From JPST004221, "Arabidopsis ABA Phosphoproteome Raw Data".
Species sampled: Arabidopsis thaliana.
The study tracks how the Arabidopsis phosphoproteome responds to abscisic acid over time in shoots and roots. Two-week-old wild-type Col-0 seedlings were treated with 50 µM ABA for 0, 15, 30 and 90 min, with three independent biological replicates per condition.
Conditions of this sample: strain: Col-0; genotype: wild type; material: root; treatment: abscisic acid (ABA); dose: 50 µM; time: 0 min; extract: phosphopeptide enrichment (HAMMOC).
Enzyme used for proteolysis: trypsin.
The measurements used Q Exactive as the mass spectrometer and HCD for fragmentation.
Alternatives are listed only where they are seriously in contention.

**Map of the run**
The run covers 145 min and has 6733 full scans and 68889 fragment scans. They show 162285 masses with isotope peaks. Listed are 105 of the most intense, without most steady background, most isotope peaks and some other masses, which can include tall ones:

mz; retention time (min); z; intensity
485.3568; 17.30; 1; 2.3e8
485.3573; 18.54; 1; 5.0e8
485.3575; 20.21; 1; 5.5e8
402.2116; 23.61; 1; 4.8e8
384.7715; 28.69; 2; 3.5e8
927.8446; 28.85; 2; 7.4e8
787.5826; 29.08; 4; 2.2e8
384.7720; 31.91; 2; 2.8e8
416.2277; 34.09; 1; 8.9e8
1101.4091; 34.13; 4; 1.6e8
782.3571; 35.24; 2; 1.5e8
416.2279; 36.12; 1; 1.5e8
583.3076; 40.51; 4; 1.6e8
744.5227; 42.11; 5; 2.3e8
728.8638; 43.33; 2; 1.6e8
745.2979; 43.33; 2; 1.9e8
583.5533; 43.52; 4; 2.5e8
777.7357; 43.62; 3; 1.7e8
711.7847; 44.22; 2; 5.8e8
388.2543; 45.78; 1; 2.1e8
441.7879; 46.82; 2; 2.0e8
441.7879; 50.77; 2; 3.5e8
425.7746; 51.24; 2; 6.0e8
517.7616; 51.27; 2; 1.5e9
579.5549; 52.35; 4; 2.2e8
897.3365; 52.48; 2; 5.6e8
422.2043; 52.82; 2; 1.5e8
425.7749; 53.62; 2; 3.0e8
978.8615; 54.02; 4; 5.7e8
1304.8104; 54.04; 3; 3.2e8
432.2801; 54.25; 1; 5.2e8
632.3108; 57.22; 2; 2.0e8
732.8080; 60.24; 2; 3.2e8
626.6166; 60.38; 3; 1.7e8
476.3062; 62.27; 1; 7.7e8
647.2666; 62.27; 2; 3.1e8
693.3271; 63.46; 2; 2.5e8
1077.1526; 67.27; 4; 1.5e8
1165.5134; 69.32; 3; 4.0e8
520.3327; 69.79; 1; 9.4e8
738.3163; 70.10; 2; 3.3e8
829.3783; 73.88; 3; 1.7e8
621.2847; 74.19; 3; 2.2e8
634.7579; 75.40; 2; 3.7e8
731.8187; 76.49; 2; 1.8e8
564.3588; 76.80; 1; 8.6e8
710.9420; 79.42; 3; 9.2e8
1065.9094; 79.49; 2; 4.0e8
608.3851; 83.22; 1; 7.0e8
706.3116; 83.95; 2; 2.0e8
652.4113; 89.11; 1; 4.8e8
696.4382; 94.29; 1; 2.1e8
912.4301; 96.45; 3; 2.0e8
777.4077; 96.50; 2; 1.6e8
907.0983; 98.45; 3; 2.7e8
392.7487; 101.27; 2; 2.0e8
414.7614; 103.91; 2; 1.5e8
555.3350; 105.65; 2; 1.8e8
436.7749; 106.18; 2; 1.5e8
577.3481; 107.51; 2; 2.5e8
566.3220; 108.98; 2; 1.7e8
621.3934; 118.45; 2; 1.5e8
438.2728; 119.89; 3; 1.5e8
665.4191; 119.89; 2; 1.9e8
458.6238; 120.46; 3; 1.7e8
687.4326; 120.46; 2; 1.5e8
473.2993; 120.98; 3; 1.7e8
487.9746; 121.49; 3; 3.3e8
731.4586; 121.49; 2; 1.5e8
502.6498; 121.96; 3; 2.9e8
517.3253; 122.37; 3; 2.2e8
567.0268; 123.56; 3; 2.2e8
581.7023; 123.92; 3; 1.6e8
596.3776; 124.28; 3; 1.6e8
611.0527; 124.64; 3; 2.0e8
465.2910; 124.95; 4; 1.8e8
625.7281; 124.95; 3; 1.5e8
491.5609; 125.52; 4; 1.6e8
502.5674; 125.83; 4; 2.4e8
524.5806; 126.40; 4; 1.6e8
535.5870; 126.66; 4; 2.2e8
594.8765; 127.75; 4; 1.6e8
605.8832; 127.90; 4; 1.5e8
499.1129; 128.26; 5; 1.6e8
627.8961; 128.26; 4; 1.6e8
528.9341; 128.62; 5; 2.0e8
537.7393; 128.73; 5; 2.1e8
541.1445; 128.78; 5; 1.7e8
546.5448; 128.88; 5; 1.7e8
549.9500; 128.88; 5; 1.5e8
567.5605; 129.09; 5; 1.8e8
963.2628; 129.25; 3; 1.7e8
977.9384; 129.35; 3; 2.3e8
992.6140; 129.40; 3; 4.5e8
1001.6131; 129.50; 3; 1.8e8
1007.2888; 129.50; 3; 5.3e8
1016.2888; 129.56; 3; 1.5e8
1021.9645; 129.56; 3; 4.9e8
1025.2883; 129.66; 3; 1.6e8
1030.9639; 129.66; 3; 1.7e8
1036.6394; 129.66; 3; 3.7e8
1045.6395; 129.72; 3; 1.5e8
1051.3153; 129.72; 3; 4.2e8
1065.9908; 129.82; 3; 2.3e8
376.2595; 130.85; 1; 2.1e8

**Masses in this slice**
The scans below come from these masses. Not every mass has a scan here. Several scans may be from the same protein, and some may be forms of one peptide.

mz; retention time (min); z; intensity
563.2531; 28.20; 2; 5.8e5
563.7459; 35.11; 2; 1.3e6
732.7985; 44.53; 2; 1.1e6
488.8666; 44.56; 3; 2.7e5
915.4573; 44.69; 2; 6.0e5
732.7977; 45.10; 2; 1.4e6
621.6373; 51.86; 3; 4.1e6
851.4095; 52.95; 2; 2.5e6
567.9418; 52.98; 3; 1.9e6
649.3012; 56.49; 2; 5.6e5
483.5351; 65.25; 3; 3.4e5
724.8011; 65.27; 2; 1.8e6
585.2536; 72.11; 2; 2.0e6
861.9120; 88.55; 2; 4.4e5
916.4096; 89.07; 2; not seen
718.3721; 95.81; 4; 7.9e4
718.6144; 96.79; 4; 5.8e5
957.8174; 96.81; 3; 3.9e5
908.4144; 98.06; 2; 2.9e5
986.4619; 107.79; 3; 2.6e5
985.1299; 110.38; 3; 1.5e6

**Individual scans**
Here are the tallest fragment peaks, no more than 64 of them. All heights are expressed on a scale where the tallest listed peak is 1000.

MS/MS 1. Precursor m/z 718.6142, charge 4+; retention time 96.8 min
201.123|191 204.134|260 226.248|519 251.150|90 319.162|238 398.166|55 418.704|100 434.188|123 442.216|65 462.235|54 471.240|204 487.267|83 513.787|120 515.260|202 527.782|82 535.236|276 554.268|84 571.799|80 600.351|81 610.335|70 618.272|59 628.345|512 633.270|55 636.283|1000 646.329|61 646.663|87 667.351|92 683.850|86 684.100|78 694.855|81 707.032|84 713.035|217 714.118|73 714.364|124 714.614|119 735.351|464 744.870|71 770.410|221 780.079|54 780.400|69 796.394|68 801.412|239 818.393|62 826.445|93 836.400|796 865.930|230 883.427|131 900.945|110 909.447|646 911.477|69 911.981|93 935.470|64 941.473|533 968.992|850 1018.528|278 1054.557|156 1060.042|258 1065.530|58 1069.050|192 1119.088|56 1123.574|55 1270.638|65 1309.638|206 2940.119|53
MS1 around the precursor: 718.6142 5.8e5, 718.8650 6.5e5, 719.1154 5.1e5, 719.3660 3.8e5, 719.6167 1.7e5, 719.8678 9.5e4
Suggested sequence: YTIHLPTDISEIRPGQDVTVTTDN[Deamidated]GK
Probability: 99%
Runners-up: n/a
Source protein: Aconitate hydratase 3, mitochondrial (ACO3, Q9SIB9)
Peak annotations: {"y6+": 636.283, "b17++": 968.992, "y8+": 836.400, "y17++": 909.447, "b8+": 941.473, "b5+": 628.345, "y7+": 735.351, "b18++": 1018.528, "y5+": 535.236, "y2+": 204.134, "b19-H2O++": 1060.042, "y15++": 801.412, "y3+": 319.162, "y16++": 865.930, "b13++": 770.410, "b19+++": 713.035, "b8++": 471.240, "b4+": 515.260, "b19++": 1069.050, "int(IS)": 201.123, "b9+": 1054.557, "precursor-NH3++++": 714.364, "y4+": 434.188, "precursor-NH3++++ iso1": 714.614, "y8++": 418.704, "b16++ iso1": 911.981, "b7+": 826.445, "int(IH)": 251.150, "b17+++ iso1": 646.663, "a4+": 487.267, "b9++": 527.782, "a5+": 600.351, "precursor-H2O++++": 714.118, "y14++": 744.870, "b5-H2O+": 610.335, "b16++": 911.477, "b11+": 1270.638, "y9+": 935.470, "y8-H2O+": 818.393, "b17+++": 646.329, "y6-H2O+": 618.272, "b10-H2O+": 1123.574, "int(PGQD)": 398.166, "b8-H2O++": 462.235}

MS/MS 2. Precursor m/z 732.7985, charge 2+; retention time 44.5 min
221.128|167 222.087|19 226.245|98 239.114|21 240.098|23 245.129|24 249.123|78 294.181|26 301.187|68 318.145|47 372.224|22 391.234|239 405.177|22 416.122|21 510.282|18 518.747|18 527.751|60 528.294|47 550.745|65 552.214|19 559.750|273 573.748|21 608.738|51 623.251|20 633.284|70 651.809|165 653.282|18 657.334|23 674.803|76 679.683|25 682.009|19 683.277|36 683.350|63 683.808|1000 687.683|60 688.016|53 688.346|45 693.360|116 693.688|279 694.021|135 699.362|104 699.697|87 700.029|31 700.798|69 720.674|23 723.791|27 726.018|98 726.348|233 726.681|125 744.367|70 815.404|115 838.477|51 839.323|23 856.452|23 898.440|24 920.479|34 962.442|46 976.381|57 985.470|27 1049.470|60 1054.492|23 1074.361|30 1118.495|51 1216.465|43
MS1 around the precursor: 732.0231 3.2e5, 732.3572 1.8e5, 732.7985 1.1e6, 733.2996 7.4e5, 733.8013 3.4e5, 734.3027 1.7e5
Suggested sequence: TFS[Phospho]SM[Oxidation]ASEHPFK
Probability: 99%
Runners-up: n/a
Source protein: Aconitate hydratase 3, mitochondrial (ACO3, Q9SIB9)
Peak annotations: {"precursor-H3PO4++": 683.808, "y10-H3PO4++": 559.750, "y3+": 391.234, "a2+": 221.128, "y7+": 815.404, "b2+": 249.123, "y6+": 744.367, "y11-H3PO4++": 633.284, "precursor-CH4SO++": 700.798, "y9+": 1049.470, "b9-H3PO4+": 976.381, "y10++": 608.738, "y10-H3PO4+": 1118.495, "y4+": 528.294, "b3-H3PO4+": 318.145, "y8+": 962.442, "y10+": 1216.465, "b9+": 1074.361, "precursor-H2O++": 723.791, "y9-CH4SO+": 985.470, "y2+": 294.181, "y8-CH4SO+": 898.440, "int(PF)": 245.129, "b8-H3PO4+": 839.323, "y5+": 657.334, "b4-H3PO4+": 405.177, "b3+": 416.122, "b6-H3PO4+": 623.251, "b5-H3PO4+": 552.214, "y4-H2O+": 510.282}

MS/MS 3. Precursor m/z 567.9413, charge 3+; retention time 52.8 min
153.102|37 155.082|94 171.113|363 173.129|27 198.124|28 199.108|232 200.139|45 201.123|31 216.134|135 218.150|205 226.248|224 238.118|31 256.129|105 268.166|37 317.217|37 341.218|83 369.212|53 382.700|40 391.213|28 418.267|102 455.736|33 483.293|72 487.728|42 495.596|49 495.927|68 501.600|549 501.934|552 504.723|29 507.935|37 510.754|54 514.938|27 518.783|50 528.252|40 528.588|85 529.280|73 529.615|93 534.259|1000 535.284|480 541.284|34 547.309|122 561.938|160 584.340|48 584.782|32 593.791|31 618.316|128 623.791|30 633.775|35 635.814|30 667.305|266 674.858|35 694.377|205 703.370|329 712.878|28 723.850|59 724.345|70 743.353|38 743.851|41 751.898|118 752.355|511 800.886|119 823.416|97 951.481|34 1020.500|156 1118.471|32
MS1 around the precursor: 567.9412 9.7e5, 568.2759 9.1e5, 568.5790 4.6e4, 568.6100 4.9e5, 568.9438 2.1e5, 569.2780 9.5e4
Suggested sequence: TPGISKS[Phospho]QEFETVAK
Probability: 99%
Runners-up: n/a
Source protein: Protein PSK SIMULATOR 1 (PSI1, Q9XID5)
Peak annotations: {"y14+++": 534.259, "y13++": 752.355, "precursor-H3PO4+++": 535.284, "a2+": 171.113, "y13-H3PO4++": 703.370, "y11++": 667.305, "b2+": 199.108, "y2+": 218.150, "y6+": 694.377, "precursor-H2O+++": 561.938, "y9-H3PO4+": 1020.500, "int(SK)": 216.134, "y11-H3PO4++": 618.316, "y5+": 547.309, "y14++": 800.886, "y14-H3PO4++": 751.898, "b3+": 256.129, "y4+": 418.267, "y7+": 823.416, "int(PG)": 155.082, "a4+": 341.218, "int(PGISK)": 483.293, "y12++ iso1": 724.345, "y12++": 723.850, "y9-H3PO4++": 510.754, "b4+": 369.212, "b6+": 584.340, "y2-H2O+": 200.139, "y13-NH3++": 743.851, "y13-H2O++": 743.353, "y3+": 317.217, "int(PGI)": 268.166, "b11-H2O++": 633.775, "y12-H3PO4++": 674.858, "y8+": 951.481, "b9-H3PO4++": 455.736, "y9+": 1118.471, "b3-H2O+": 238.118, "y2-NH3+": 201.123, "b11-H3PO4++": 593.791, "y10++": 623.791, "b9++": 504.723, "int(SK-H2O)": 198.124, "b8-H3PO4++": 391.213}

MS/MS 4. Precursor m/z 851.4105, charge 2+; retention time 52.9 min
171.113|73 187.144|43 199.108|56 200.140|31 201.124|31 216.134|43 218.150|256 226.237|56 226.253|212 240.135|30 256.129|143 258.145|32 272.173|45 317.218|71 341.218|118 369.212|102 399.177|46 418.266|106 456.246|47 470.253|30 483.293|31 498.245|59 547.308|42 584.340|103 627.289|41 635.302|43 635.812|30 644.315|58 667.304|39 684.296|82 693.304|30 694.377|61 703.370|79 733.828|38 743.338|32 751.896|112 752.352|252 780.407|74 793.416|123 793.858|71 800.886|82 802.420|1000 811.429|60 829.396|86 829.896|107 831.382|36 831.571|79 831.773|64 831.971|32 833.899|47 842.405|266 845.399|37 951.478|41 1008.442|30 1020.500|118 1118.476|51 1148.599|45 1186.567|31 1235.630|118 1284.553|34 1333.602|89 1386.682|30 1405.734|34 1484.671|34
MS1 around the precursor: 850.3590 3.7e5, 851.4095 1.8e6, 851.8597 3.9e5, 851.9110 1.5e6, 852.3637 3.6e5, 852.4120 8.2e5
Same neutral mass as scan 3, at another charge and at about the same time. Shared peaks include scan 3's y4+, y5+, y6+, y8+, y9+, y11++, y13++ and y14++.
Suggested sequence: TPGISKS[Phospho]QEFETVAK
Probability: 99%
Runners-up: n/a
Source protein: Protein PSK SIMULATOR 1 (PSI1, Q9XID5)
Peak annotations: {"precursor-H3PO4++": 802.420, "precursor-H2O++": 842.405, "y2+": 218.150, "y13++": 752.352, "b3+": 256.129, "y11-H3PO4+": 1235.630, "a4+": 341.218, "y9-H3PO4+": 1020.500, "y14-H3PO4++": 751.896, "y4+": 418.266, "b6+": 584.340, "b4+": 369.212, "y11+": 1333.602, "b12-H2O++": 684.296, "y14++": 800.886, "y13-H3PO4++": 703.370, "a2+": 171.113, "y3+": 317.218, "y6+": 694.377, "b12-H3PO4++": 644.315, "b2+": 199.108, "y9+": 1118.476, "b5+": 456.246, "y10-H3PO4+": 1148.599, "int(SK)": 216.134, "y5+": 547.308, "y8+": 951.478, "y11++": 667.304, "b13-H2O++": 733.828, "y13-H3PO4+": 1405.734, "b11+": 1284.553, "b13+": 1484.671, "int(GIS)": 258.145, "b11-H3PO4+": 1186.567, "y2-NH3+": 201.124, "y2-H2O+": 200.140, "int(PGISK)": 483.293, "b13-H3PO4+": 1386.682, "b9+": 1008.442, "b12++": 693.304, "int(GIS-H2O)": 240.135}

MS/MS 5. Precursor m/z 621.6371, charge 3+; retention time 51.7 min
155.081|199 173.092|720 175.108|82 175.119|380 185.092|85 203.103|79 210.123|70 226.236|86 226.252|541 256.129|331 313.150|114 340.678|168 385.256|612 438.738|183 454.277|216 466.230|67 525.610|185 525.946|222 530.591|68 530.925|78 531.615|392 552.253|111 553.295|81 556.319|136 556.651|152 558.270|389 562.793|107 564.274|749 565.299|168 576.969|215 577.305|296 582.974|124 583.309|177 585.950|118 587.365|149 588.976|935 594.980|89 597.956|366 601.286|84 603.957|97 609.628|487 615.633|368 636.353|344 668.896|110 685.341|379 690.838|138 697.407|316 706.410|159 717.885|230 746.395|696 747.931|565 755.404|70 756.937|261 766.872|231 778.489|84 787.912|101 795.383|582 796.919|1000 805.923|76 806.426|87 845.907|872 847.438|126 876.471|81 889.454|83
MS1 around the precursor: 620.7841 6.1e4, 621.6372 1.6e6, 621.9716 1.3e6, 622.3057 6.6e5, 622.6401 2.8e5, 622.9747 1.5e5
Suggested sequence: ATTGYGLRS[Phospho]PVKS[Phospho]PIR
Probability: 99%
Runners-up: n/a
Source protein: Protein PSK SIMULATOR 1 (PSI1, Q9XID5)
Peak annotations: {"y14-H3PO4++": 796.919, "precursor-H3PO4+++": 588.976, "y14++": 845.907, "y14+++": 564.274, "b2+": 173.092, "y13-H3PO4++": 746.395, "y3+": 385.256, "y13++": 795.383, "y1+": 175.119, "y11++": 685.341, "precursor-H2O+++": 615.633, "y15+++": 597.956, "y11-H3PO4++": 636.353, "b3-H2O+": 256.129, "y12++": 766.872, "y12-H3PO4++": 717.885, "y4-H3PO4+": 454.277, "b2-H2O+": 155.081, "y7++": 438.738, "y5++": 340.678, "b13-H3PO4++": 690.838, "y15-H3PO4++": 847.438, "b4-H2O+": 313.150, "y4+": 552.253, "int(TT-H2O)": 185.092, "y7-H3PO4+": 778.489, "b9-H3PO4+": 889.454, "int(TT-CO)": 175.108, "y7+": 876.471, "int(TT)": 203.103, "y13+++ iso1": 530.925, "y13+++": 530.591}

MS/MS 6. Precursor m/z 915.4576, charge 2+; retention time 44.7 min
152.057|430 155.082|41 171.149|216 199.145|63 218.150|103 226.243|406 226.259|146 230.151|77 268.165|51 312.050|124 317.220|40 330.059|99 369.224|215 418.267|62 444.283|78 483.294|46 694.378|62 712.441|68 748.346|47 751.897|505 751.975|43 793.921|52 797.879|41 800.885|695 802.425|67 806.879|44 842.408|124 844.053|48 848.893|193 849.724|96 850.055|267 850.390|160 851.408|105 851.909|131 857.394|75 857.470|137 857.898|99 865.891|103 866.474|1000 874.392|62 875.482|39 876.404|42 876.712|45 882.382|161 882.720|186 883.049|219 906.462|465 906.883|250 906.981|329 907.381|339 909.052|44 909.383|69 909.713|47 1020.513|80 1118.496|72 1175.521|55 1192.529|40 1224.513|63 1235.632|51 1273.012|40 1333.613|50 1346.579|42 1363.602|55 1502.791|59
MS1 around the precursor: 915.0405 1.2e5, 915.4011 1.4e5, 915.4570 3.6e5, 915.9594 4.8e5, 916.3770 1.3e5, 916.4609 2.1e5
Relative to scan 4, the neutral mass is about 128.09 Da heavier. Recurring here: that scan's y2+, y3+, y4+, y6+, y9+, y11+ and y14++. Moved by the same mass: that scan's b6+ to 712.441 (b7+ here).
Suggested sequence: KTPGISKS[Phospho]QEFETVAK
Probability: 98%
Runners-up: n/a
Source protein: Protein PSK SIMULATOR 1 (PSI1, Q9XID5)
Peak annotations: {"precursor-H3PO4++": 866.474, "y14++": 800.885, "y14-H3PO4++": 751.897, "precursor-H2O++": 906.462, "y15++ iso1": 851.909, "b15++": 842.408, "y15++": 851.408, "y2+": 218.150, "y9-H3PO4+": 1020.513, "b2+": 230.151, "y9+": 1118.496, "b7+": 712.441, "y15-H3PO4++": 802.425, "y4+": 418.267, "y6+": 694.378, "y14-H3PO4+": 1502.791, "y11-H3PO4+": 1235.632, "int(PGI)": 268.165, "y11+": 1333.613, "b13-H2O++": 748.346, "int(PGISK)": 483.294, "b14++": 806.879, "int(PG)": 155.082, "b14-H2O++": 797.879, "y3+": 317.220}

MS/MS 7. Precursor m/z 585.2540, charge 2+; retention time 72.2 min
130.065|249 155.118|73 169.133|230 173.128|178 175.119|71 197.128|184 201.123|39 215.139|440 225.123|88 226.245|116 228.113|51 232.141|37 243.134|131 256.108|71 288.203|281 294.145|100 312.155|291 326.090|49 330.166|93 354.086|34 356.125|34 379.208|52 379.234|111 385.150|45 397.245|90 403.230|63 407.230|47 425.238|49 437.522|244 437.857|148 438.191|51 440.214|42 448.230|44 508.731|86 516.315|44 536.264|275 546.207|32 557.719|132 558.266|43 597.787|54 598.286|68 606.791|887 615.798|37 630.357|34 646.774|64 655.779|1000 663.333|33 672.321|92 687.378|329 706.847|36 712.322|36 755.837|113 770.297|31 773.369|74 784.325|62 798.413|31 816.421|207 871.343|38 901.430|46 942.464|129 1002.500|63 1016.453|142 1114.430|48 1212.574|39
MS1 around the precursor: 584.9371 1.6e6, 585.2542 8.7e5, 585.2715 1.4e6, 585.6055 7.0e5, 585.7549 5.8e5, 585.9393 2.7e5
Suggested sequence: S[Phospho]WEGNLDIR
Probability: 99%
Runners-up: n/a
Source protein: Uncharacterized protein (At1g08760, A0A178WFF3)
Peak annotations: {"y6+": 687.378, "y2+": 288.203, "precursor-H3PO4++": 536.264, "y7+": 816.421, "b2-H3PO4+": 256.108, "y1+": 175.119, "y8+": 1002.500, "y3+": 403.230, "b7-H3PO4+": 784.325, "a2+": 326.090, "b3-H3PO4+": 385.150, "y4+": 516.315, "b2+": 354.086, "y5+": 630.357, "y7-H2O+": 798.413}

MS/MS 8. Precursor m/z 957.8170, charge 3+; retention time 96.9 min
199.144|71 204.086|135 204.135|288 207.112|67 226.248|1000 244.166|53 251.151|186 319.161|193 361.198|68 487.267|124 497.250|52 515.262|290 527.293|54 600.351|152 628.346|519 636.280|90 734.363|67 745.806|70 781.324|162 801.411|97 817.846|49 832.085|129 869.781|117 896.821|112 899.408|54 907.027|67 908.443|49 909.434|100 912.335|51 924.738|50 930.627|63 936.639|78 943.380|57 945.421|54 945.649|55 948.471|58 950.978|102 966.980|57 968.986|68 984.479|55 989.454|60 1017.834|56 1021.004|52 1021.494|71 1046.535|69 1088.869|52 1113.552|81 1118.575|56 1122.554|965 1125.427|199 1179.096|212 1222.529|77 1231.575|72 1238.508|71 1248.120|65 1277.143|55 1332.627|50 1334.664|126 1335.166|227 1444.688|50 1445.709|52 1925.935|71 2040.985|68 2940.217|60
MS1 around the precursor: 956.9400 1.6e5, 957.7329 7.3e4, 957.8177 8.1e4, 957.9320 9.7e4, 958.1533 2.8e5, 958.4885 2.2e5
Same neutral mass as scan 1, at another charge and at about the same time. Recurring here: scan 1's b4+, b5+, b17++, y2+, y3+, y6+ and y15++.
Suggested sequence: YTIHLPTDISEIRPGQDVTVTTDN[Deamidated]GK
Probability: 90%
Runners-up: n/a
Source protein: Aconitate hydratase 3, mitochondrial (ACO3, Q9SIB9)
Peak annotations: {"y21++": 1122.554, "b5+": 628.346, "b4+": 515.262, "y2+": 204.135, "b24++ iso1": 1335.166, "y22++": 1179.096, "y3+": 319.161, "int(IH)": 251.151, "a5+": 600.351, "y23+++": 832.085, "b24++": 1334.664, "a4+": 487.267, "y24+++": 869.781, "y15++": 801.411, "y6+": 636.280, "y21-H2O++": 1113.552, "b17++": 968.986, "b20++": 1118.575, "b23++": 1277.143, "b4-H2O+": 497.250, "y13+": 1332.627}

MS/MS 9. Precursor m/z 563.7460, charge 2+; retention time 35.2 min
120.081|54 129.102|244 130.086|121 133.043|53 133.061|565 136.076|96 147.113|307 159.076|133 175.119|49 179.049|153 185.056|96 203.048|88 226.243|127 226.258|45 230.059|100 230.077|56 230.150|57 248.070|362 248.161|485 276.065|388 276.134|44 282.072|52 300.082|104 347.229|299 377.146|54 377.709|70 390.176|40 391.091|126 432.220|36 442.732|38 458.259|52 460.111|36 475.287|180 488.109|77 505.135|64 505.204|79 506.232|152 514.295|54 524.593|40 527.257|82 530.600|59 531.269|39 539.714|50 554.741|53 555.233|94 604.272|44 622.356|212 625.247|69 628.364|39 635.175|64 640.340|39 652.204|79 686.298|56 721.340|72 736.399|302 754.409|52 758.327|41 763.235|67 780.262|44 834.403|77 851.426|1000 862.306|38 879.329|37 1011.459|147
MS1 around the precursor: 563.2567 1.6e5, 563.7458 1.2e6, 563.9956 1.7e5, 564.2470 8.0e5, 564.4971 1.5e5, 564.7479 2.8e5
Suggested sequence: N[Deamidated]C[Carbamidomethyl]DNFQVTK
Probability: 99%
Runners-up: n/a
Source protein: Aconitate hydratase 3, mitochondrial (ACO3, Q9SIB9)
Peak annotations: {"y7+": 851.426, "y2+": 248.161, "b2+": 276.065, "a2+": 248.070, "y1+": 147.113, "y6+": 736.399, "y3+": 347.229, "y1-H2O+": 129.102, "y5+": 622.356, "y4+": 475.287, "y8++": 506.232, "y8+": 1011.459, "b3+": 391.091, "y1-NH3+": 130.086, "precursor-NH3++": 555.233, "int(DNFQ)": 505.204, "b5+": 652.204, "y7-NH3+": 834.403, "b4-NH3+": 488.109, "b6-NH3+": 763.235, "b4+": 505.135, "b5-NH3+": 635.175, "y2-H2O+": 230.150, "int(DN)": 230.077, "int(DNF)": 377.146, "imm(F)": 120.081, "precursor-H2O++": 554.741, "imm(C(cam))": 133.043, "y4-NH3+": 458.259, "int(FQ)": 276.134, "b6+": 780.262, "int(NFQ)": 390.176, "b7-NH3+": 862.306, "b7+": 879.329}

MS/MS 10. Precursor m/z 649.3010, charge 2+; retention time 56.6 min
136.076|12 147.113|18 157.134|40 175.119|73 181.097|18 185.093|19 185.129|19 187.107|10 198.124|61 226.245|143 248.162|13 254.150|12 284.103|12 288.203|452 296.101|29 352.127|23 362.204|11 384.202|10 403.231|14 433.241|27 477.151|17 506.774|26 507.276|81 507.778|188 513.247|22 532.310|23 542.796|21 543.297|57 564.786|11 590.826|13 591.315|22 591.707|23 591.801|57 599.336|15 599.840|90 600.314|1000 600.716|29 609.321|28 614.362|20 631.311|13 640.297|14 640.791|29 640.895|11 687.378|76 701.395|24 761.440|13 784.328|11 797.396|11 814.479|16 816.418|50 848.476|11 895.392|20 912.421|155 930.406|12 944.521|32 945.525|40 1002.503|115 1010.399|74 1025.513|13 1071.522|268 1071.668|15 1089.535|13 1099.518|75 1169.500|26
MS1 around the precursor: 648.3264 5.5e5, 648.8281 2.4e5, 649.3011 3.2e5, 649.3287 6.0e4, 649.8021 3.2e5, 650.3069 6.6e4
Relative to scan 7, this peptide measures about 128.09 Da heavier. Recurring here: that scan's y1+, y2+, y3+, y6+, y7+ and y8+.
Suggested sequence: KS[Phospho]WEGNLDIR
Probability: 99%
Runners-up: n/a
Source protein: Uncharacterized protein (At1g08760, A0A178WFF3)
Peak annotations: {"precursor-H3PO4++": 600.314, "y2+": 288.203, "y9-H3PO4+": 1071.522, "b8-H3PO4+": 912.421, "y8+": 1002.503, "y6+": 687.378, "b8+": 1010.399, "y1+": 175.119, "b2-H3PO4+": 198.124, "y7+": 816.418, "precursor-NH3++": 640.791, "b2+": 296.101, "y9+": 1169.500, "b4-H3PO4+": 513.247, "y3+": 403.231, "precursor-H2O++": 640.297, "b9-H3PO4+": 1025.513, "b7-H3PO4+": 797.396, "b3-H3PO4+": 384.202}

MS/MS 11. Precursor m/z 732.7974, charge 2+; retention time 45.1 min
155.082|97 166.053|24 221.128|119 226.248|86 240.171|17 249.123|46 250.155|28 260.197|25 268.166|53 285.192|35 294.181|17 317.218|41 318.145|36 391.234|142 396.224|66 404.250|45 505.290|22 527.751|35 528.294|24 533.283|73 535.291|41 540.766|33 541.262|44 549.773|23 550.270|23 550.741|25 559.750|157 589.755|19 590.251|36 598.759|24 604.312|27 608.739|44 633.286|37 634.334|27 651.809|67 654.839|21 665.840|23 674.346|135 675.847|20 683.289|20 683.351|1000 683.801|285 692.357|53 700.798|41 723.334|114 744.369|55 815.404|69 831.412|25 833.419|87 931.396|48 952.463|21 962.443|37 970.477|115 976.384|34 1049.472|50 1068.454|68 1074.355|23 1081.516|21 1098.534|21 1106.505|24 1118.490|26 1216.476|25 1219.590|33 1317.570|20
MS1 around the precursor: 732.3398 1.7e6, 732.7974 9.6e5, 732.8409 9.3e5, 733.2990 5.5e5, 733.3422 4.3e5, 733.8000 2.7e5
Same precursor as scan 2. The peaks in common include scan 2's y3+, y4+, y6+, y7+, y8+, y9+, y10+ and y10++.
Suggested sequence: TFS[Phospho]SM[Oxidation]ASEHPFK
Probability: 98%
Runners-up: n/a
Source protein: Aconitate hydratase 3, mitochondrial (ACO3, Q9SIB9)
Peak annotations: {"y10-H3PO4++": 559.750, "y3+": 391.234, "a2+": 221.128, "y7+": 815.404, "y6+": 744.369, "y9+": 1049.472, "b2+": 249.123, "y10++": 608.739, "precursor-CH4SO++": 700.798, "y8+": 962.443, "y11-H3PO4++": 633.286, "b3-H3PO4+": 318.145, "b9-H3PO4+": 976.384, "y10-H3PO4+": 1118.490, "y10+": 1216.476, "y4+": 528.294, "b9+": 1074.355, "y2+": 294.181}

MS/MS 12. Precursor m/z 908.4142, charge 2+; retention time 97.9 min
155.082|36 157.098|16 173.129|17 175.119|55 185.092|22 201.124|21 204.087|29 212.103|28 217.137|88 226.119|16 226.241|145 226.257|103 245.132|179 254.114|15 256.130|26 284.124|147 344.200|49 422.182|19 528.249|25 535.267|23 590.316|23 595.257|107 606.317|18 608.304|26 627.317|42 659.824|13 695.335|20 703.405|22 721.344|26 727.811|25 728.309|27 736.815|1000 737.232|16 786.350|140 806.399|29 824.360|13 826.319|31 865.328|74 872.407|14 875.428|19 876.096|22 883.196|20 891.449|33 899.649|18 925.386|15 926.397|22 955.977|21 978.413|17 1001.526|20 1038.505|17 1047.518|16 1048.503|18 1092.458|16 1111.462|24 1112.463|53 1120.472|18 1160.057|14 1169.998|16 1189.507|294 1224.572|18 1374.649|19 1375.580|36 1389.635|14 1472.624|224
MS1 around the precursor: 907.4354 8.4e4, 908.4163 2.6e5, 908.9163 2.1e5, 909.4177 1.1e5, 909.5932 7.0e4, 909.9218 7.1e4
Suggested sequence: MLVPGEPNISY[Phospho]IC[Carbamidomethyl]SR
Probability: 65%
Runners-up: MLVPGEPNIS[Phospho]YIC[Carbamidomethyl]SR [35%]
Source protein: Shaggy-related protein kinase theta (ASK8, Q96287)
Peak annotations, taking the likeliest candidate: {"y12++": 736.815, "y9+": 1189.507, "y12+": 1472.624, "b2+": 245.132, "int(PGE)": 284.124, "y13++": 786.350, "y9++": 595.257, "a2+": 217.137, "y6+": 865.328, "y1+": 175.119, "b3+": 344.200, "b6+": 627.317, "int(PG)": 155.082, "y11+": 1375.580, "int(PN)": 212.103, "y12-NH3++": 728.309, "int(PGEPNI)": 608.304, "y12-H2O++": 727.811, "y4+": 535.267, "int(IS)": 201.124, "y3+": 422.182, "int(IS-CO)": 173.129, "y7+": 978.413, "y8+": 1092.458}

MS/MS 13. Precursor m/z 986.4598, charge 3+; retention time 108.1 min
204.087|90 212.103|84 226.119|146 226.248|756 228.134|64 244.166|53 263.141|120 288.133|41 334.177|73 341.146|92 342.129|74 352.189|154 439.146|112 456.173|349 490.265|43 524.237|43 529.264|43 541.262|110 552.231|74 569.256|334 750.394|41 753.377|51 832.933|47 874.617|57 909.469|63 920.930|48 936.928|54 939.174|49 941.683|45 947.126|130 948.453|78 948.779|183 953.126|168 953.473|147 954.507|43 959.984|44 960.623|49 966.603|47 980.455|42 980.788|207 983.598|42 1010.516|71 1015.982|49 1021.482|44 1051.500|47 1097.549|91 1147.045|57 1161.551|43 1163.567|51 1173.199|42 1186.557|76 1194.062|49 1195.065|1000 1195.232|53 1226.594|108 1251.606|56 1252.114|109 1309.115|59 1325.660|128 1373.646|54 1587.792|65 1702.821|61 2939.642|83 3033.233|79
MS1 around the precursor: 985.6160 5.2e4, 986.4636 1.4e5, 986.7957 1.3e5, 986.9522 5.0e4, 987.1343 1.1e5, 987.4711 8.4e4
Suggested sequence: NPEDIPW[Trp->Kynurenin]AEAGADYVVESTGVFTDKDK
Probability: 85%
Runners-up: something else [15%]
Source protein: Glyceraldehyde-3-phosphate dehydrogenase GAPC1, cytosolic (GAPC1, P25858)
Peak annotations: {"y22++": 1195.065, "b4+": 456.173, "b5+": 569.256, "precursor-NH3+++": 980.788, "y26+++ iso1": 948.779, "y12+": 1325.660, "int(YV)": 263.141, "b4-NH3+": 439.146, "a5+": 541.262, "y23++ iso1": 1252.114, "y11+": 1226.594, "b3+": 341.146, "y10+": 1097.549, "b2+": 212.103, "y26+++": 948.453, "y22-NH3++": 1186.557, "b5-NH3+": 552.231, "int(PED)": 342.129, "y9+": 1010.516, "y14+": 1587.792, "y8+": 909.469, "y15+": 1702.821, "y24++": 1309.115, "y23++": 1251.606, "y25++": 1373.646, "y6+": 753.377, "y19++": 1015.982, "y20++": 1051.500, "precursor-H2O+++": 980.455, "int(PW[Trp->Kynurenin])": 288.133}

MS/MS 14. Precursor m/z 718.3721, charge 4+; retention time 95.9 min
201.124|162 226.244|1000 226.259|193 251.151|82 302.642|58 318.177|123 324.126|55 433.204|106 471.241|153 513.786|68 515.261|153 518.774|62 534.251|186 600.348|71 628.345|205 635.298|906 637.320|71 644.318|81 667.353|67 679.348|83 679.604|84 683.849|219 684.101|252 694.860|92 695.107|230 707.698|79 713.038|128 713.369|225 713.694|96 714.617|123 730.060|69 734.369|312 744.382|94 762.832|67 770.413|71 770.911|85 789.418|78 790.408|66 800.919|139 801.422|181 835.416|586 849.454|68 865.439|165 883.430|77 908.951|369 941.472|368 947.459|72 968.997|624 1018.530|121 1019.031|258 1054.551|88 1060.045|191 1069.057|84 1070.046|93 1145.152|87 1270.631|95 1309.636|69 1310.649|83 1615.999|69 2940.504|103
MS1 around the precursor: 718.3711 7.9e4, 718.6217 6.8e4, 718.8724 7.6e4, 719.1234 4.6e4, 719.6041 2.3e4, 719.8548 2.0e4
Compared with scan 1, the neutral mass is about 0.97 Da lighter. Recurring here: scan 1's b8++, b9+, b11+, b13++, b17++, b18++, b19++ and b19+++. Shifted by that mass, divided by the ion's charge: that scan's y7+ to 734.369, y8+ to 835.416, y14++ to 744.382, y15++ to 800.919, y16++ to 865.439.
Suggested sequence: YTIHLPTDISEIRPGQDVTVTTDNGK
Probability: 99%
Runners-up: n/a
Source protein: Aconitate hydratase 3, mitochondrial (ACO3, Q9SIB9)
Peak annotations: {"y6+": 635.298, "b17++": 968.997, "y8+": 835.416, "y17++": 908.951, "b8+": 941.472, "y7+": 734.369, "b18++ iso1": 1019.031, "b19+++ iso1": 713.369, "b5+": 628.345, "b19-H2O++": 1060.045, "y5+": 534.251, "y15++ iso1": 801.422, "y16++": 865.439, "int(IS)": 201.124, "b8++": 471.241, "b4+": 515.261, "y15++": 800.919, "b19+++": 713.038, "y3+": 318.177, "b18++": 1018.530, "y4+": 433.204, "b11+": 1270.631, "y14++": 744.382, "b9+": 1054.551, "b13++ iso1": 770.911, "b19++": 1069.057, "b18+++": 679.348, "int(IH)": 251.151, "a5+": 600.348, "b13++": 770.413, "b9-H2O++": 518.774}

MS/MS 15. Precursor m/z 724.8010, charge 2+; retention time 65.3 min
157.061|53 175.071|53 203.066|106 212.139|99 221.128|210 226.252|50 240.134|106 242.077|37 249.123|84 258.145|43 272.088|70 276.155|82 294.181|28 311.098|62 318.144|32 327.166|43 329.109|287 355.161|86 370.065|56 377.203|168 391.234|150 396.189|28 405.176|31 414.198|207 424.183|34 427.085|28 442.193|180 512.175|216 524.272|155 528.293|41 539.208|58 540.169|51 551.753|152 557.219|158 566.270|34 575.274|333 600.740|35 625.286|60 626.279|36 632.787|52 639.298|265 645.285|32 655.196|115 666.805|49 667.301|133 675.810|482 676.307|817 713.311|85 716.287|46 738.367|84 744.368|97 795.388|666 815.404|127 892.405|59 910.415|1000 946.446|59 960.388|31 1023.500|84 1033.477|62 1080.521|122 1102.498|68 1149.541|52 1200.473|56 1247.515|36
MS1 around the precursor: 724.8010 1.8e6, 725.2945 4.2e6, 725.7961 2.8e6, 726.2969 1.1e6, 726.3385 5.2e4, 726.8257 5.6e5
Relative to scan 11, this peptide measures about 15.99 Da lighter. Shared peaks include that scan's b2+, y2+, y3+, y4+, y6+ and y7+. Moved by the same mass, divided by the ion's charge: that scan's y8+ to 946.446, y9+ to 1033.477, y10+ to 1200.473, y10++ to 600.740.
Suggested sequence: TFS[Phospho]SMASEHPFK
Probability: 95%
Runners-up: n/a
Source protein: Aconitate hydratase 3, mitochondrial (ACO3, Q9SIB9)
Peak annotations: {"precursor-H3PO4++": 675.810, "a2+": 221.128, "y10-H3PO4++": 551.753, "y3+": 391.234, "y7+": 815.404, "y6+": 744.368, "b2+": 249.123, "y10-H3PO4+": 1102.498, "y9+": 1033.477, "y11-H3PO4++": 625.286, "y8+": 946.446, "y10+": 1200.473, "precursor-NH3++": 716.287, "y4+": 528.293, "y10++": 600.740, "b3-H3PO4+": 318.144, "b9-H3PO4+": 960.388, "b4-H3PO4+": 405.176, "y2+": 294.181}

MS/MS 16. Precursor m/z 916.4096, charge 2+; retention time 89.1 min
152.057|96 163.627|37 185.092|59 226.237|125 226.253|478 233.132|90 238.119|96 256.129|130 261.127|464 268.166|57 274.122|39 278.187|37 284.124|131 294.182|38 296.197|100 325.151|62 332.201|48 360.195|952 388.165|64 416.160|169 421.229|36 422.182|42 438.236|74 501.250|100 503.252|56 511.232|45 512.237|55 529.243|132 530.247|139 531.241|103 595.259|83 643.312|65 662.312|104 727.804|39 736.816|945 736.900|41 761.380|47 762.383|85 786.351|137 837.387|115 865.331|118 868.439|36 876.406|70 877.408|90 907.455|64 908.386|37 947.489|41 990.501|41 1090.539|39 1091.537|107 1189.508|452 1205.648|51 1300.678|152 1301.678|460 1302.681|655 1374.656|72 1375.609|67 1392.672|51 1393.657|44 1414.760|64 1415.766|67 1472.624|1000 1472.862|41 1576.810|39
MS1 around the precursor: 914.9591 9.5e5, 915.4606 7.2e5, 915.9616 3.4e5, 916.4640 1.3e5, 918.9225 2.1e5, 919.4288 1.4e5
Suggested sequence: M[Oxidation]LVPGEPNIS[Phospho]YIC[Carbamidomethyl]SR
Probability: 70%
Runners-up: M[Oxidation]LVPGEPNISY[Phospho]IC[Carbamidomethyl]SR [10%]; M[Oxidation]LVPGEPNISYIC[Carbamidomethyl]S[Phospho]R [5%]
Source protein: Shaggy-related protein kinase theta (ASK8, Q96287)
Peak annotations, taking the likeliest candidate: {"y12+": 1472.624, "b3+": 360.195, "y12++": 736.816, "b2+": 261.127, "y9+": 1189.508, "y13++": 786.351, "int(PGE)": 284.124, "y6+": 865.331, "b8-NH3+": 837.387, "y9-H3PO4+": 1091.537, "b3-CH4SO+": 296.197, "a2+": 233.132, "y9++": 595.259, "y12-H3PO4+": 1374.656, "b6+": 643.312, "a3+": 332.201, "y3+": 422.182, "y12-H2O++": 727.804, "int(IC[Carbamidomethyl])": 274.122}

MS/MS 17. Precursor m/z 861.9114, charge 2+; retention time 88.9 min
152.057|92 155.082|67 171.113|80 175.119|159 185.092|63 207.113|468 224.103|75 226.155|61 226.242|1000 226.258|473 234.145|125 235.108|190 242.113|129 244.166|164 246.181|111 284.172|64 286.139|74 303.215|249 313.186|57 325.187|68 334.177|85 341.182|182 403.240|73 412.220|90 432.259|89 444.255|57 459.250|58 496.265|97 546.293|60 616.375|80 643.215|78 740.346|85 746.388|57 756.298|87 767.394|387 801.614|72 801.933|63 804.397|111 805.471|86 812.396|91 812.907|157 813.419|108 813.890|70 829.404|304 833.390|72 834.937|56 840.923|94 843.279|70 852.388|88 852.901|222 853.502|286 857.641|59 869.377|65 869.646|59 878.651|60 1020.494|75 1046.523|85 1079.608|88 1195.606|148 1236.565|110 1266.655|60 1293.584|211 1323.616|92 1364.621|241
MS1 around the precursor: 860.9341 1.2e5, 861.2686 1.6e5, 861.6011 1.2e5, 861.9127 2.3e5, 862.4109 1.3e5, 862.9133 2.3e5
Suggested sequence: ATSVAGSES[Phospho]PPLNWVK
Probability: 98%
Runners-up: n/a
Source protein: Uncharacterized protein (At1g08760, A0A178WFF3)
Peak annotations: {"y7+": 853.502, "y12+": 1364.621, "precursor-H2O++": 852.901, "y11+": 1293.584, "b4-H2O+": 341.182, "y11-H3PO4+": 1195.606, "b3-H2O+": 242.113, "y2+": 246.181, "y10+": 1236.565, "b5-H2O+": 412.220, "y3+": 432.259, "y8+": 1020.494, "int(PLN)": 325.187, "b2-H2O+": 155.082, "y12-H3PO4+": 1266.655}

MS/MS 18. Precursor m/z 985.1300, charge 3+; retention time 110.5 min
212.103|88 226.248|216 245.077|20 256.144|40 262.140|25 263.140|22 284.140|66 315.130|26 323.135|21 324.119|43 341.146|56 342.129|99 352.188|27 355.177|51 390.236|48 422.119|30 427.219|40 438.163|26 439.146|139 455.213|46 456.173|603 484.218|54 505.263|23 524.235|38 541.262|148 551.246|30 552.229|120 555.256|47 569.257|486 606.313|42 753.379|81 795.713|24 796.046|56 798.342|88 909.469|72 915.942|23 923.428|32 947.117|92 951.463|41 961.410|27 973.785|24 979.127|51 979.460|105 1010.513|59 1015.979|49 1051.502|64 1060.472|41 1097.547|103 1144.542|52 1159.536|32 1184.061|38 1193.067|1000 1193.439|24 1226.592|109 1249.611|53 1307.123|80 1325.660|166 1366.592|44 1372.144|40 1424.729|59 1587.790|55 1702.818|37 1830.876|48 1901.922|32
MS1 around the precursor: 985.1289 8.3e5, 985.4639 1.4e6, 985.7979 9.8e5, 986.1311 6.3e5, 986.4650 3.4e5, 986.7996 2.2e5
Against scan 13, this peptide measures about 3.99 Da lighter. The peaks in common include that scan's y9+, y10+, y11+, y12+, y14+, y15+, y19++ and y20++. Shifted by that mass, divided by the ion's charge: that scan's y22++ to 1193.067, y23++ to 1249.611, y24++ to 1307.123, y26+++ to 947.117.
Suggested sequence: NPEDIPWAEAGADYVVESTGVFTDKDK
Probability: 99%
Runners-up: n/a
Source protein: Glyceraldehyde-3-phosphate dehydrogenase GAPC1, cytosolic (GAPC1, P25858)
Peak annotations: {"y22++": 1193.067, "b4+": 456.173, "b5+": 569.257, "y12+": 1325.660, "a5+": 541.262, "b4-NH3+": 439.146, "b5-NH3+": 552.229, "y11+": 1226.592, "precursor-NH3+++": 979.460, "y10+": 1097.547, "int(PED)": 342.129, "y26+++": 947.117, "b2+": 212.103, "y6+": 753.379, "y24++": 1307.123, "y8+": 909.469, "int(PW)": 284.140, "y20++": 1051.502, "y9+": 1010.513, "y13+": 1424.729, "b3+": 341.146, "y14+": 1587.790, "int(PWAE)": 484.218, "y23++": 1249.611, "y21++": 1144.542, "int(PWA)": 355.177, "precursor-H2O+++": 979.127, "y19++": 1015.979, "y17+": 1830.876, "y3+": 390.236, "int(PWAEA)": 555.256, "int(PEDI)": 455.213, "b13+": 1366.592, "b3-NH3+": 324.119, "y5+": 606.313, "y18++": 951.463, "int(PW-CO)": 256.144, "y22-H2O++": 1184.061, "y15+": 1702.818, "b8+": 923.428, "y18+": 1901.922, "b5-H2O+": 551.246, "b4-H2O+": 438.163, "int(AGAD)": 315.130, "y2+": 262.140, "y4+": 505.263, "y17++": 915.942, "int(YV)": 263.140, "b3-H2O+": 323.135, "int(ED)": 245.077}

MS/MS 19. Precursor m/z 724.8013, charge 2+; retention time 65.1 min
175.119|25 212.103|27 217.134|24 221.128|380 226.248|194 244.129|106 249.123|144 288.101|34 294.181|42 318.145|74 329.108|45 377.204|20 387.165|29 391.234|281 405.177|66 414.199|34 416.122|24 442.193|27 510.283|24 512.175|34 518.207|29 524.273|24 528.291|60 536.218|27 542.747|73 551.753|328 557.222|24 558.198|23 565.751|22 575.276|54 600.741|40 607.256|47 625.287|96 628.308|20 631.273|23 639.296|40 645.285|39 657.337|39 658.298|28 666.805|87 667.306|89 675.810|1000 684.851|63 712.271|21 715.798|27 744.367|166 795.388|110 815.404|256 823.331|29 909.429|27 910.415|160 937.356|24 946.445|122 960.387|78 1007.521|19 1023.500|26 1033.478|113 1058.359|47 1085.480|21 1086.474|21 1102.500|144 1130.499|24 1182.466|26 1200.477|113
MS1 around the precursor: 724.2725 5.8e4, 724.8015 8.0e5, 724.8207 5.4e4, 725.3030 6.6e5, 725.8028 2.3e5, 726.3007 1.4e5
The same precursor as scan 15 and at about the same time. Recurring here: scan 15's y3+, y4+, y6+, y7+, y8+, y9+, y10+ and y10++.
Suggested sequence: TFS[Phospho]SMASEHPFK
Probability: 98%
Runners-up: n/a
Source protein: Aconitate hydratase 3, mitochondrial (ACO3, Q9SIB9)
Peak annotations: {"precursor-H3PO4++": 675.810, "a2+": 221.128, "y10-H3PO4++": 551.753, "y3+": 391.234, "y7+": 815.404, "y6+": 744.367, "y10-H3PO4+": 1102.500, "b2+": 249.123, "y8+": 946.445, "y10+": 1200.477, "y9+": 1033.478, "y11-H3PO4++": 625.287, "b9-H3PO4+": 960.387, "b3-H3PO4+": 318.145, "b4-H3PO4+": 405.177, "y4+": 528.291, "b6-H3PO4+": 607.256, "b9+": 1058.359, "y2+": 294.181, "y10++": 600.741, "y5+": 657.337, "b8-H3PO4+": 823.331, "b5-H3PO4+": 536.218, "precursor-H2O++": 715.798, "y10-H2O+": 1182.466, "b3+": 416.122, "y4-H2O+": 510.283}

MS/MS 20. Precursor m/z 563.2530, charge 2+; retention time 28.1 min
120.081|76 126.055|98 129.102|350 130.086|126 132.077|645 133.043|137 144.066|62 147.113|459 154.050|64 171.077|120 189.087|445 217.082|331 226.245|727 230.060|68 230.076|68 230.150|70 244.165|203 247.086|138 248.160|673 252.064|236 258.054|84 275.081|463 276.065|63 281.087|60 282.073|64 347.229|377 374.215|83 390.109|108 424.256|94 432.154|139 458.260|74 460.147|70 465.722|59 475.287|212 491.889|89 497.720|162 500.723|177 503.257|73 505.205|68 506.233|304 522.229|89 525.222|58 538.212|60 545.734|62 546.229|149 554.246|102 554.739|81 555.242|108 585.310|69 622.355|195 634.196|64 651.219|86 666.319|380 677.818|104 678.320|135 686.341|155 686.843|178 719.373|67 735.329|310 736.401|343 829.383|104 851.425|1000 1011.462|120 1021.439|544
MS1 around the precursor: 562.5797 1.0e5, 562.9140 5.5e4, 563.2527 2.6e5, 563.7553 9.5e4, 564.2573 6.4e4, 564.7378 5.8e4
Relative to scan 9, the neutral mass is about 0.99 Da lighter. Recurring here: that scan's y2+, y3+, y4+, y5+, y6+, y7+, y8+ and y8++. Moved by the same mass: scan 9's b2+ to 275.081, b3+ to 390.109, b5+ to 651.219.
Suggested sequence: NC[Carbamidomethyl]DNFQVTK
Probability: 99%
Runners-up: n/a
Source protein: Aconitate hydratase 3, mitochondrial (ACO3, Q9SIB9)
Peak annotations: {"y7+": 851.425, "y2+": 248.160, "b2+": 275.081, "y1+": 147.113, "y3+": 347.229, "y1-H2O+": 129.102, "y6+": 736.401, "y8++": 506.233, "y4+": 475.287, "y5+": 622.355, "y8-NH3++": 497.720, "a2+": 247.086, "imm(C(cam))": 133.043, "y1-NH3+": 130.086, "y8+": 1011.462, "b3+": 390.109, "precursor-NH3++ iso1": 555.242, "precursor-H2O++": 554.246, "b5+": 651.219, "b2-NH3+": 258.054, "precursor-NH3++": 554.739, "imm(F)": 120.081, "y4-NH3+": 458.260, "y2-H2O+": 230.150, "int(DNFQ)": 505.205, "int(DN)": 230.076, "y6-NH3+": 719.373, "b5-NH3+": 634.196, "int(C[Carbamidomethyl]D)": 276.065}

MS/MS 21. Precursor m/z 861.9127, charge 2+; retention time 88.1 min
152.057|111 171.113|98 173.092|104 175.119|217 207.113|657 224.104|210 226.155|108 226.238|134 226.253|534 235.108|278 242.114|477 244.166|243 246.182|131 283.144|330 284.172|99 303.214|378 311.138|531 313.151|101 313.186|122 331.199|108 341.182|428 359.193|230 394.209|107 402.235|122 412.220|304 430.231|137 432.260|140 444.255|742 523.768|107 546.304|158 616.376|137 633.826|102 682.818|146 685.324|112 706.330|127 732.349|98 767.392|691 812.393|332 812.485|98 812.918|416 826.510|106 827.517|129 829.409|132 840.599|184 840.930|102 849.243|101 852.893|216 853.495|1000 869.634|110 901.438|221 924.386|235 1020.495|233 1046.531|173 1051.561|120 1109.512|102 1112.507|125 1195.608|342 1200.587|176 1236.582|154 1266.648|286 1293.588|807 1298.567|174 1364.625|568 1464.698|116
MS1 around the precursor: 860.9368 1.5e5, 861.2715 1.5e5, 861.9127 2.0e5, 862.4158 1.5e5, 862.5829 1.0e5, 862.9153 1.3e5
Same precursor as scan 17. The peaks in common include that scan's y2+, y3+, y7+, y8+, y11+ and y12+.
Suggested sequence: ATSVAGSES[Phospho]PPLNWVK
Probability: 99%
Runners-up: n/a
Source protein: Uncharacterized protein (At1g08760, A0A178WFF3)
Peak annotations: {"y7+": 853.495, "y11+": 1293.588, "y12+": 1364.625, "b3-H2O+": 242.114, "b4-H2O+": 341.182, "precursor-H3PO4++": 812.918, "y11-H3PO4+": 1195.608, "b5-H2O+": 412.220, "y12-H3PO4+": 1266.648, "y8+": 1020.495, "b4+": 359.193, "y4+": 546.304, "y12++": 682.818, "y3+": 432.260, "b5+": 430.231, "y2+": 246.182, "a5+": 402.235, "y9-H3PO4+": 1051.561, "b8-H2O+": 685.324, "a4+": 331.199, "b2+": 173.092, "y12-H3PO4++": 633.826, "y13++": 732.349, "int(VA)": 171.113}

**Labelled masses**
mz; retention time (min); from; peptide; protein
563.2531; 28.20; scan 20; NC[Carbamidomethyl]DNFQVTK; ACO3
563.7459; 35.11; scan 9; N[Deamidated]C[Carbamidomethyl]DNFQVTK; ACO3
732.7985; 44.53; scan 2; TFS[Phospho]SM[Oxidation]ASEHPFK; ACO3
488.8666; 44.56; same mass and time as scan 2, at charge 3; TFS[Phospho]SM[Oxidation]ASEHPFK; ACO3
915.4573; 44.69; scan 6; KTPGISKS[Phospho]QEFETVAK; PSI1
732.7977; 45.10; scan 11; TFS[Phospho]SM[Oxidation]ASEHPFK; ACO3
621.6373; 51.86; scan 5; ATTGYGLRS[Phospho]PVKS[Phospho]PIR; PSI1
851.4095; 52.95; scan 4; TPGISKS[Phospho]QEFETVAK; PSI1
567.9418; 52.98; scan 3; TPGISKS[Phospho]QEFETVAK; PSI1
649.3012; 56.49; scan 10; KS[Phospho]WEGNLDIR; Uncharacterized protein (A0A178WFF3)
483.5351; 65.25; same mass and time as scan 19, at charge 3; TFS[Phospho]SMASEHPFK; ACO3
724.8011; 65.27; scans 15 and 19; TFS[Phospho]SMASEHPFK; ACO3
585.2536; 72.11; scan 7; S[Phospho]WEGNLDIR; Uncharacterized protein (A0A178WFF3)
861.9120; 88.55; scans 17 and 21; ATSVAGSES[Phospho]PPLNWVK; Uncharacterized protein (A0A178WFF3)
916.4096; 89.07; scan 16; M[Oxidation]LVPGEPNIS[Phospho]YIC[Carbamidomethyl]SR (site uncertain); ASK8
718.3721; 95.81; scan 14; YTIHLPTDISEIRPGQDVTVTTDNGK; ACO3
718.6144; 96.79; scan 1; YTIHLPTDISEIRPGQDVTVTTDN[Deamidated]GK; ACO3
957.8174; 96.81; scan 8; YTIHLPTDISEIRPGQDVTVTTDN[Deamidated]GK; ACO3
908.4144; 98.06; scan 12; MLVPGEPNISY[Phospho]IC[Carbamidomethyl]SR (site uncertain); ASK8
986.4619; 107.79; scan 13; NPEDIPW[Trp->Kynurenin]AEAGADYVVESTGVFTDKDK; GAPC1
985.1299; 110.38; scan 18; NPEDIPWAEAGADYVVESTGVFTDKDK; GAPC1

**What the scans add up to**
- Scans 1, 2, 8, 9, 11, 14, 15, 19 and 20: 3 peptides of Aconitate hydratase 3, mitochondrial (ACO3, Q9SIB9). These scans cover residues 89-100, 145-153 and 932-957 of its 990 residues.
- Scans 3, 4, 5 and 6: 3 peptides of Protein PSK SIMULATOR 1 (PSI1, Q9XID5). These scans cover residues 525-540 and 579-594 of its 657 residues.
- Scans 7, 10, 17 and 21: 3 peptides of Uncharacterized protein (At1g08760, A0A178WFF3). These scans cover residues 298-307 and 608-623 of its 748 residues.